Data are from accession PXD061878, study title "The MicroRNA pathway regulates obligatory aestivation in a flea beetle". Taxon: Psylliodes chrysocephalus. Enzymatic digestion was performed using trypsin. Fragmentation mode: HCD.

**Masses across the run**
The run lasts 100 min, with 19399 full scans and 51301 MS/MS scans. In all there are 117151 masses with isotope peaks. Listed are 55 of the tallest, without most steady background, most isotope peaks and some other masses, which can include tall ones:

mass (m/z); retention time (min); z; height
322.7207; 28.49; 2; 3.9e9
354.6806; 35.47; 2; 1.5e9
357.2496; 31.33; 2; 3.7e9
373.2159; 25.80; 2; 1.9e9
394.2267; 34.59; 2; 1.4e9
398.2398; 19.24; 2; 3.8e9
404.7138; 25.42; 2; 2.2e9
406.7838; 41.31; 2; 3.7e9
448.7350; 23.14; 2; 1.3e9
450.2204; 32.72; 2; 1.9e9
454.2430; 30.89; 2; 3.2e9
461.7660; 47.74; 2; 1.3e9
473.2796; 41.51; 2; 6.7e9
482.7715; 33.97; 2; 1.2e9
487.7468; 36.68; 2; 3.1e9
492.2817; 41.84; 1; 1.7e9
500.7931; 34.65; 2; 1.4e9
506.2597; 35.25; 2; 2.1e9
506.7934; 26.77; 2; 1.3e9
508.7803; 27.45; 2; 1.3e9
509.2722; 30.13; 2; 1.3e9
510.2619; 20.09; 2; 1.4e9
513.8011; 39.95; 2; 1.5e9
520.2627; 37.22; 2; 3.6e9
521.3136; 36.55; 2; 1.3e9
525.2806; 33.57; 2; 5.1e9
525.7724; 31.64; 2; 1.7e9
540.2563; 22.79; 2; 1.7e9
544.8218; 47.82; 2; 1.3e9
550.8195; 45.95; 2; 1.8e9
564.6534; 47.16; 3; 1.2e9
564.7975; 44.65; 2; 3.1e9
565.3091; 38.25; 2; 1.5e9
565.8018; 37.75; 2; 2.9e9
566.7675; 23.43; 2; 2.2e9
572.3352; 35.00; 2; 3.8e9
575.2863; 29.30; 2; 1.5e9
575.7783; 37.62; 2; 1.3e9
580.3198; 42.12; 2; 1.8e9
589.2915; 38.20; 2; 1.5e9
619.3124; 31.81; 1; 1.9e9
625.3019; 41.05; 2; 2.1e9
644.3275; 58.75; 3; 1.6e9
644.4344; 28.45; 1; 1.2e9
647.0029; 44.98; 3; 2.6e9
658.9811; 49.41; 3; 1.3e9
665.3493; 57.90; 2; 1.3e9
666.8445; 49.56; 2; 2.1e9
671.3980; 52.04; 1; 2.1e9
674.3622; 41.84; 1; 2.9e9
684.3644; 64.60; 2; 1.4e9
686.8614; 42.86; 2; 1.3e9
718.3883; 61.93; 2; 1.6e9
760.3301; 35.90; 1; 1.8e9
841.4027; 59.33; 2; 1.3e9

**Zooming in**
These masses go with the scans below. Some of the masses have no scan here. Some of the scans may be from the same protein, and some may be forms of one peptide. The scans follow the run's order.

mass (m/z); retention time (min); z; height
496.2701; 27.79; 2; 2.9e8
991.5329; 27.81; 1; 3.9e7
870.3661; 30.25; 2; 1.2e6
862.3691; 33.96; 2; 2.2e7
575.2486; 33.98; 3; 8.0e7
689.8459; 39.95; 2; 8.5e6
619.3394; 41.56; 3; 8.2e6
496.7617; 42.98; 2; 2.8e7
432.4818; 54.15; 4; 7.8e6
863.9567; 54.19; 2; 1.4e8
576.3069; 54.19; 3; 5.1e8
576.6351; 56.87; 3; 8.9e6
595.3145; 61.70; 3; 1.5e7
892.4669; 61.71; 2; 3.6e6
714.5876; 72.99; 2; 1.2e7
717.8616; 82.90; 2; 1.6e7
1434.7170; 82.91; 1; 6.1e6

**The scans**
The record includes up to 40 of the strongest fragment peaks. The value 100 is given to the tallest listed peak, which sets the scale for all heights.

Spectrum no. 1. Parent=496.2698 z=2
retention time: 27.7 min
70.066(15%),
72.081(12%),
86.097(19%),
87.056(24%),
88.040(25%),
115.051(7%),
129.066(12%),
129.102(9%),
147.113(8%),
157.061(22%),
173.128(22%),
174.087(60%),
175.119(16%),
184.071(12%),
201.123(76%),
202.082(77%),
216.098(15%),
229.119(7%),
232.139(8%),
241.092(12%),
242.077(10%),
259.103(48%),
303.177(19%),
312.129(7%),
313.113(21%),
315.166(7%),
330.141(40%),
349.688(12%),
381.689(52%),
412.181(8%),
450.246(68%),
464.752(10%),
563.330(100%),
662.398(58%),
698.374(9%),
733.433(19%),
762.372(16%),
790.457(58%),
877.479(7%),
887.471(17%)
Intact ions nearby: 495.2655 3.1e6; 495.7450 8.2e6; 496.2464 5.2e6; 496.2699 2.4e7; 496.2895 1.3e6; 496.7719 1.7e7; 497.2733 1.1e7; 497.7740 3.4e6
Best match: NSGAVLFAGR, 0.99
Source protein: Serpin domain-containing protein (PSYICH_LOCUS5996, A0A9P0CN97)
Fragment ions: 563.330 is y5 | 202.082 is b2 | 450.246 is y4 | 174.087 is a2 | 662.398 is y6 | 790.457 is y8 | 259.103 is b3 | 330.141 is b4 | 87.056 is a1 | 313.113 is b4-NH3 | 733.433 is y7 | 303.177 is y3 | 86.097 is imm(L/I) | 175.119 is y1 | 216.098 is int SGA | 184.071 is b2-H2O | 129.066 is int GA | 72.081 is imm(V) | 241.092 is b3-H2O | 242.077 is b3-NH3 | 412.181 is b5-NH3 | 232.139 is y2 | 315.166 is int SGAV | 312.129 is b4-H2O

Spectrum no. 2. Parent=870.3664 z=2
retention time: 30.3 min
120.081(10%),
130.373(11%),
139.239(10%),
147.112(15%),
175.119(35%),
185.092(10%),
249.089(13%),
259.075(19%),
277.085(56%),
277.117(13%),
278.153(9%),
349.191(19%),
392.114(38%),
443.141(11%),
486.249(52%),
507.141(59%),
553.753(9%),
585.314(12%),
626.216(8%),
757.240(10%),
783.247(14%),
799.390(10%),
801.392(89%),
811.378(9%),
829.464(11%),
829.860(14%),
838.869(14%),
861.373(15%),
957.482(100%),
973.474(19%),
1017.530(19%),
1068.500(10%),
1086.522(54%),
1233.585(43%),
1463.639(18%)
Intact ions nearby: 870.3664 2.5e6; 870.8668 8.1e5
Best match: M[Oxidation]EDDFEGVSEVHAMK, 0.99
Source protein: Serpin domain-containing protein (PSYICH_LOCUS5996, A0A9P0CN97)
Fragment ions: 957.482 is y9 | 801.392 is y7 | 507.141 is b4 | 277.085 is b2 | 1086.522 is y10 | 486.249 is y4 | 1233.585 is y11 | 392.114 is b3 | 349.191 is y3 | 259.075 is b2-H2O | 1463.639 is y13 | 147.112 is y1 | 783.247 is b6 | 249.089 is a2 | 277.117 is int FE | 585.314 is y5 | 443.141 is b4-CH4SO | 1068.500 is y10-H2O | 120.081 is imm(F) | 278.153 is y2

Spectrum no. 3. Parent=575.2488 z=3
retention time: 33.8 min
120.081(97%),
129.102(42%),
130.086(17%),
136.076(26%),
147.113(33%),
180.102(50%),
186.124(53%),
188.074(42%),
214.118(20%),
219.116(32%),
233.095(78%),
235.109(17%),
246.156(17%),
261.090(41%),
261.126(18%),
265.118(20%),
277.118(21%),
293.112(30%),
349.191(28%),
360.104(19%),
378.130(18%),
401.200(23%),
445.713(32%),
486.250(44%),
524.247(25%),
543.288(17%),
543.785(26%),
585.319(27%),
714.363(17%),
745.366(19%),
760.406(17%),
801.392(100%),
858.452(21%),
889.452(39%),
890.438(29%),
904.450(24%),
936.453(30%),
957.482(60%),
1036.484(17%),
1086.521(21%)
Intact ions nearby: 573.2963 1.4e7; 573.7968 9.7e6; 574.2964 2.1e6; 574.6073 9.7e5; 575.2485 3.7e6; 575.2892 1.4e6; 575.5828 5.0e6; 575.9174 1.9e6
Against scan 2, the neutral mass is about 15.99 Da lighter. Recurring here: that scan's y1, y3, y4, y5, y7, y9 and y10. Shifted by that mass: scan 2's b2 to 261.090.
Best match: MEDDFEGVSEVHAMK, 0.99
Source protein: Serpin domain-containing protein (PSYICH_LOCUS5996, A0A9P0CN97)
Fragment ions: 801.392 is y7 | 120.081 is imm(F) | 233.095 is a2 | 957.482 is y9 | 486.250 is y4 | 129.102 is y1-H2O | 261.090 is b2 | 147.113 is y1 | 349.191 is y3 | 585.319 is y5 | 401.200 is y7^2 | 277.118 is int FE | 1086.521 is y10 | 360.104 is int EDD | 261.126 is y2-NH3 | 378.130 is int DDF | 130.086 is y1-NH3 | 714.363 is y6

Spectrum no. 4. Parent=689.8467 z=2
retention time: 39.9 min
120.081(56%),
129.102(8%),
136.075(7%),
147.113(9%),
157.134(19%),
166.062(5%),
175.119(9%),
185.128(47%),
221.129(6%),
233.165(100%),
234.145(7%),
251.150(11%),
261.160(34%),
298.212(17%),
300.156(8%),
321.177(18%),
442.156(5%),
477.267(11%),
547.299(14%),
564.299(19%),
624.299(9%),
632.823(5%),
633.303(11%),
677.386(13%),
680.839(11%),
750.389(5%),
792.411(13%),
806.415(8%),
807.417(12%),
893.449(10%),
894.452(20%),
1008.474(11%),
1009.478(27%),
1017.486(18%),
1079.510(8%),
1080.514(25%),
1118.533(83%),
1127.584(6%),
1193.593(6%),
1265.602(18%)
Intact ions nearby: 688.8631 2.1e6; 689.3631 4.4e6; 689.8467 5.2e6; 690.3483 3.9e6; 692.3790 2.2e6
Best match: IFTN[Ammonia-loss]GADLSGVSSK, 0.70
Source protein: Serpin domain-containing protein (PSYICH_LOCUS5996, A0A9P0CN97), if the peptide is right
Fragment ions: 233.165 is a2 | 1118.533 is y12 | 120.081 is imm(F) | 261.160 is b2 | 564.299 is y6 | 321.177 is y3 | 1017.486 is y11 | 1265.602 is y13 | 677.386 is y7 | 792.411 is y8 | 680.839 is prec-H2O^2 | 477.267 is y5 | 633.303 is y13^2 | 147.113 is y1 | 624.299 is y13-H2O^2 | 129.102 is y1-H2O | 300.156 is int ADL | 234.145 is y2

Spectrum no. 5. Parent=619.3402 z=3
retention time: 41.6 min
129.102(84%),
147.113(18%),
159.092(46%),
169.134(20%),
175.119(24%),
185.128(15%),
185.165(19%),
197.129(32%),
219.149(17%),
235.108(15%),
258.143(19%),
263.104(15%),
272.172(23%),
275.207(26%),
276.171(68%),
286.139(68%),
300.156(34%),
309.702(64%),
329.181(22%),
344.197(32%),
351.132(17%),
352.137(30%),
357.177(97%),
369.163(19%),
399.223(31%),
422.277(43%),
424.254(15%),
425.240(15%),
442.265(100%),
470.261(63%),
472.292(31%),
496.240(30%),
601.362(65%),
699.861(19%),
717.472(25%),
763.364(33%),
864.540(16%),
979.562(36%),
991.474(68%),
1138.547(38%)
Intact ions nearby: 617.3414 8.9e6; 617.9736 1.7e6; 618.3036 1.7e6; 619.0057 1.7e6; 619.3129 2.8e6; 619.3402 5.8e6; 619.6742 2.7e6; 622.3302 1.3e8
Best match: FKQETEIDFVPVFKK with an M+1 precursor, 0.99
Source protein: Serpin domain-containing protein (PSYICH_LOCUS5996, A0A9P0CN97)
Fragment ions: 129.102 is y1-H2O | 276.171 is b2 | 991.474 is b8 | 309.702 is y5^2 | 422.277 is y3 | 1138.547 is b9 | 979.562 is y8 | 763.364 is b6 | 344.197 is int FVP | 472.292 is int PVFK | 496.240 is b8^2 | 275.207 is y2 | 717.472 is y6 | 147.113 is y1 | 864.540 is y7 | 424.254 is y7-NH3^2

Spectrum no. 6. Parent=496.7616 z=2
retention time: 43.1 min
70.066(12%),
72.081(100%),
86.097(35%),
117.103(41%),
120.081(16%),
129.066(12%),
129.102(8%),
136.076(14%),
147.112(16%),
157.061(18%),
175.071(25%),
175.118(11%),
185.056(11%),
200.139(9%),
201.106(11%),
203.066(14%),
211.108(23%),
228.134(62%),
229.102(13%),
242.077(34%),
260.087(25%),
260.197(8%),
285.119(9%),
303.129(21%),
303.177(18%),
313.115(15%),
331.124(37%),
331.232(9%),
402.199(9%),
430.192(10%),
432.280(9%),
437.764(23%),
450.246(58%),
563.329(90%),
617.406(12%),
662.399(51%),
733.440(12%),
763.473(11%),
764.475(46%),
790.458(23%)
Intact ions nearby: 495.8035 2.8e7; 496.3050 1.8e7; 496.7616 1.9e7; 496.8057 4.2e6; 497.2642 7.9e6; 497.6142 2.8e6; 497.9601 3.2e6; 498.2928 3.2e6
Relative to scan 1, the neutral mass is about 0.98 Da heavier. Recurring here: that scan's y1, y3, y4, y5, y6, y7 and y8. Moved by the same mass: scan 1's b2 to 203.066, b3 to 260.087, b4 to 331.124.
Best match: N[Deamidated]SGAVLFAGR, 0.98
Source protein: Serpin domain-containing protein (PSYICH_LOCUS5996, A0A9P0CN97)
Fragment ions: 72.081 is imm(V) | 563.329 is y5 | 228.134 is int GAV | 450.246 is y4 | 662.399 is y6 | 331.124 is b4 | 86.097 is imm(L/I) | 242.077 is b3-H2O | 175.071 is a2 | 260.087 is b3 | 790.458 is y8 | 303.129 is a4 | 303.177 is y3 | 120.081 is imm(F) | 313.115 is b4-H2O | 203.066 is b2 | 733.440 is y7 | 129.066 is int GA | 185.056 is b2-H2O | 175.118 is y1 | 430.192 is b5 | 402.199 is a5

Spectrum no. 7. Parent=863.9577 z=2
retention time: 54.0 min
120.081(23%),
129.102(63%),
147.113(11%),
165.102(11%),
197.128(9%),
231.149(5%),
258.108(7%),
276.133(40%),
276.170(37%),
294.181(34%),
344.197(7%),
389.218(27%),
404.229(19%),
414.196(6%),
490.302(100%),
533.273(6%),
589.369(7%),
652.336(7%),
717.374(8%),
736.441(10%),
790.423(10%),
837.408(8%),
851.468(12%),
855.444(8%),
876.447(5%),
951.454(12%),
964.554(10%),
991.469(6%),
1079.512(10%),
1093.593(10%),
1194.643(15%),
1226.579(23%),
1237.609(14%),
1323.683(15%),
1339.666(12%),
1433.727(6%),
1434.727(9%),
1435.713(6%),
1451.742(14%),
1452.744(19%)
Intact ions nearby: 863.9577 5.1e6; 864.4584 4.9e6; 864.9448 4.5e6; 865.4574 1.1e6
Best match: FKQETEIDFVPVFK, 0.99
Source protein: Serpin domain-containing protein (PSYICH_LOCUS5996, A0A9P0CN97)
Fragment ions: 490.302 is y4 | 129.102 is y1-H2O | 276.170 is b2 | 294.181 is y2 | 120.081 is imm(F) | 1452.744 is y12 M+1 | 404.229 is b3 | 1194.643 is y10 | 1323.683 is y11 | 1451.742 is y12 | 1237.609 is b10 | 851.468 is y7 | 147.113 is y1 | 790.423 is y13^2 | 964.554 is y8 | 736.441 is y6 | 1093.593 is y9 | 1434.727 is y12-NH3 | 197.128 is int VP | 717.374 is b12^2 | 855.444 is prec-NH3^2 | 344.197 is int FVP | 258.108 is int QE | 589.369 is y5 | 1433.727 is b12 | 991.469 is b8 | 533.273 is b4 | 876.447 is b7

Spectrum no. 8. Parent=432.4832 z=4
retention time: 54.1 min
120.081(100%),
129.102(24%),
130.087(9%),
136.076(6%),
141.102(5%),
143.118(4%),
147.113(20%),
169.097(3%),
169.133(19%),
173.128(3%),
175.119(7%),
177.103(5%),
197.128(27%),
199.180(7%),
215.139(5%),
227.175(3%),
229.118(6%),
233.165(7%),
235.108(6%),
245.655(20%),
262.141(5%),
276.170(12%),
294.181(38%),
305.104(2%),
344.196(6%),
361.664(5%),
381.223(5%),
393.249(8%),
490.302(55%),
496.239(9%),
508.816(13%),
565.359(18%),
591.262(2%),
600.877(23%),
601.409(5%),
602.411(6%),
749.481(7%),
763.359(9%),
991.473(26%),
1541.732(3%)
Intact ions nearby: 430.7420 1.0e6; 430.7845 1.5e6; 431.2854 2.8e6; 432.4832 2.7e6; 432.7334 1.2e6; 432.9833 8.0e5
Same neutral mass as scan 7, in a different charge state and at about the same time. Shared peaks include that scan's b2, b8, y1, y2 and y4.
Best match: FKQETEIDFVPVFK, 0.99
Source protein: Serpin domain-containing protein (PSYICH_LOCUS5996, A0A9P0CN97)
Fragment ions: 120.081 is imm(F) | 490.302 is y4 | 294.181 is y2 | 197.128 is y3^2 | 991.473 is b8 | 129.102 is y1-H2O | 245.655 is y4^2 | 147.113 is y1 | 276.170 is b2 | 496.239 is b8^2 | 763.359 is b6 | 130.087 is y1-NH3 | 393.249 is y3 | 344.196 is int FVP | 229.118 is int ID

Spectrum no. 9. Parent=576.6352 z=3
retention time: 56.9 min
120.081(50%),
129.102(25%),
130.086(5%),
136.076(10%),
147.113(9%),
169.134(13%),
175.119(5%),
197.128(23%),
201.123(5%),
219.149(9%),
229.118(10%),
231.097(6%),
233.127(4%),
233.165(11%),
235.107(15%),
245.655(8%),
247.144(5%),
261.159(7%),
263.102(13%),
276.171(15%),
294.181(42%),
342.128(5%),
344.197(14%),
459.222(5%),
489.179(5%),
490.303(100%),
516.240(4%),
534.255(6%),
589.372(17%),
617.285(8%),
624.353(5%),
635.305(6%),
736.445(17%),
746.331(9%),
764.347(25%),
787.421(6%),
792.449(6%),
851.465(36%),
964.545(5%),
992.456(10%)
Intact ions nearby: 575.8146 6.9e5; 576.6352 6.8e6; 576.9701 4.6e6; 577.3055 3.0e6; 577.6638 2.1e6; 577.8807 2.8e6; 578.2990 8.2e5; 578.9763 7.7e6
Compared with scan 8, the neutral mass is about 0.98 Da heavier. Shared peaks include scan 8's b2, y1, y2, y3^2, y4 and y4^2. Moved by the same mass: that scan's b6 to 764.347, b8 to 992.456.
Best match: FKQ[Deamidated]ETEIDFVPVFK, 0.95
Source protein: Serpin domain-containing protein (PSYICH_LOCUS5996, A0A9P0CN97)
Fragment ions: 490.303 is y4 | 120.081 is imm(F) | 294.181 is y2 | 851.465 is y7 | 764.347 is b6 | 129.102 is y1-H2O | 197.128 is y3^2 | 589.372 is y5 | 736.445 is y6 | 235.107 is int DF-CO | 276.171 is b2 | 344.197 is int FVP | 263.102 is int DF | 992.456 is b8 | 229.118 is int ID | 147.113 is y1 | 219.149 is int FV-CO | 746.331 is b6-H2O | 245.655 is y4^2 | 635.305 is b5 | 231.097 is int ET | 534.255 is b4 | 130.086 is y1-NH3 | 247.144 is int FV | 489.179 is int Q[Deamidated]ETE | 459.222 is int DFVP | 964.545 is y8 | 201.123 is int ID-CO | 516.240 is b4-H2O

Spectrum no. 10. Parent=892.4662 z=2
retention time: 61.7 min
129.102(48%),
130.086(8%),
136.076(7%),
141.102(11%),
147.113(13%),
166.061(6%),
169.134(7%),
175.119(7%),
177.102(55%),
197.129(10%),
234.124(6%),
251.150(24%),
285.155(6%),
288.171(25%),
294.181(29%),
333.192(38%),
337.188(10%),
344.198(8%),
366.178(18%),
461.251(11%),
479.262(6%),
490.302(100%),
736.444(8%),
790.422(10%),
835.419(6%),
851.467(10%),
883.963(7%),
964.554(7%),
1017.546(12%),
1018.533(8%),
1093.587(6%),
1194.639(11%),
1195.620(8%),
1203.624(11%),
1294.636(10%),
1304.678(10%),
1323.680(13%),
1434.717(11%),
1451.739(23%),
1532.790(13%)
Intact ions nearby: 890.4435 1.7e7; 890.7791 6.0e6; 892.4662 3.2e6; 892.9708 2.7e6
Relative to scan 8, this peptide measures about 57.01 Da heavier. Shared peaks include that scan's y1, y2 and y4. Shifted by that mass: that scan's b2 to 333.192.
Best match: [Carbamidomethyl]-FKQETEIDFVPVFK, 0.90
Source protein: Serpin domain-containing protein (PSYICH_LOCUS5996, A0A9P0CN97)
Fragment ions: 490.302 is y4 | 177.102 is a1 | 129.102 is y1-H2O | 333.192 is b2 | 294.181 is y2 | 1451.739 is y12 | 147.113 is y1 | 1323.680 is y11 | 1194.639 is y10 | 1434.717 is y12-NH3 | 461.251 is b3 | 851.467 is y7 | 197.129 is int VP | 790.422 is y13^2 | 1294.636 is b10 | 344.198 is int FVP | 130.086 is y1-NH3 | 736.444 is y6 | 964.554 is y8 | 169.134 is int VP-CO | 1093.587 is y9

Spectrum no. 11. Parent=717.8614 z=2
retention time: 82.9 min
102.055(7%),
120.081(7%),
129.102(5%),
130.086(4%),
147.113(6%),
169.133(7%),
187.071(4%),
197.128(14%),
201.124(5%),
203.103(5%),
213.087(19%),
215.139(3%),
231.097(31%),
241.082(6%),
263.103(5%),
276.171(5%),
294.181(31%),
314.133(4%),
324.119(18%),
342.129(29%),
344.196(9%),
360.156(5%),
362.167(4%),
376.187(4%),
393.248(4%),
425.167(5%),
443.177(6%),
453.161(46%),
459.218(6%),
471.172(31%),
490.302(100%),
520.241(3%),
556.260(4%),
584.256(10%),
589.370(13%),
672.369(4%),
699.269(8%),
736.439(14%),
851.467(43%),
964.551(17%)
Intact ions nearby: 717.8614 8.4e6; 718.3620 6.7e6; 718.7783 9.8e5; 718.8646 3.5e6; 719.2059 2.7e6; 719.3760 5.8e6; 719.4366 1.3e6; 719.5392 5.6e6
Against scan 7, the neutral mass is about 292.19 Da lighter. Shared peaks include that scan's y1, y2, y4, y5, y6, y7 and y8. Moved by the same mass: scan 7's b4 to 241.082 (b2 here), b7 to 584.256 (b5 here).
Best match: [Gln->pyro-Glu]-QETEIDFVPVFK, 0.99
Source protein: Serpin domain-containing protein (PSYICH_LOCUS5996, A0A9P0CN97)
Fragment ions: 490.302 is y4 | 453.161 is b4-H2O | 851.467 is y7 | 471.172 is b4 | 231.097 is int ET | 294.181 is y2 | 342.129 is b3 | 213.087 is a2 | 324.119 is b3-H2O | 964.551 is y8 | 736.439 is y6 | 197.128 is int VP | 589.370 is y5 | 584.256 is b5 | 344.196 is int FVP | 169.133 is int VP-CO | 102.055 is imm(E) | 120.081 is imm(F) | 147.113 is y1 | 241.082 is b2 | 443.177 is a4 | 263.103 is int DF | 203.103 is int ET-CO | 276.171 is y2-H2O | 129.102 is y1-H2O | 314.133 is a3 | 556.260 is a5 | 393.248 is y3 | 376.187 is int IDF | 130.086 is y1-NH3

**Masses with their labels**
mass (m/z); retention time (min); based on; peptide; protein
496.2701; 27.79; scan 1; NSGAVLFAGR; Serpin domain-containing protein (A0A9P0CN97)
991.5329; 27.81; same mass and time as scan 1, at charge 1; NSGAVLFAGR; Serpin domain-containing protein (A0A9P0CN97)
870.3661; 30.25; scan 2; M[Oxidation]EDDFEGVSEVHAMK; Serpin domain-containing protein (A0A9P0CN97)
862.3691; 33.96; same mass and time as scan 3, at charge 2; MEDDFEGVSEVHAMK; Serpin domain-containing protein (A0A9P0CN97)
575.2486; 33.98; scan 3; MEDDFEGVSEVHAMK; Serpin domain-containing protein (A0A9P0CN97)
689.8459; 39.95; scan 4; IFTN[Ammonia-loss]GADLSGVSSK (uncertain); Serpin domain-containing protein (A0A9P0CN97), if the peptide is right
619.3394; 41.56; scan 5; FKQETEIDFVPVFKK with an M+1 precursor; Serpin domain-containing protein (A0A9P0CN97)
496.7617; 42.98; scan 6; N[Deamidated]SGAVLFAGR; Serpin domain-containing protein (A0A9P0CN97)
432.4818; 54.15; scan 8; FKQETEIDFVPVFK; Serpin domain-containing protein (A0A9P0CN97)
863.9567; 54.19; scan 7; FKQETEIDFVPVFK; Serpin domain-containing protein (A0A9P0CN97)
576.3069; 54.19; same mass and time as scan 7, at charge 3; FKQETEIDFVPVFK; Serpin domain-containing protein (A0A9P0CN97)
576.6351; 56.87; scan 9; FKQ[Deamidated]ETEIDFVPVFK; Serpin domain-containing protein (A0A9P0CN97)
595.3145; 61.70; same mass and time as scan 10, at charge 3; [Carbamidomethyl]-FKQETEIDFVPVFK; Serpin domain-containing protein (A0A9P0CN97)
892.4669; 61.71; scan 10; [Carbamidomethyl]-FKQETEIDFVPVFK; Serpin domain-containing protein (A0A9P0CN97)
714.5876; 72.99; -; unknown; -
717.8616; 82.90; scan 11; [Gln->pyro-Glu]-QETEIDFVPVFK; Serpin domain-containing protein (A0A9P0CN97)
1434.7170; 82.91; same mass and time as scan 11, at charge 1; [Gln->pyro-Glu]-QETEIDFVPVFK; Serpin domain-containing protein (A0A9P0CN97)

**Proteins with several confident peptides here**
- Scans 1, 2, 3, 5, 6, 7, 8, 9, 10 and 11: 5 peptides of Serpin domain-containing protein (PSYICH_LOCUS5996, A0A9P0CN97). These scans cover residues 262-276, 287-301 and 377-386 of its 389 residues. Scan 4 may belong here too.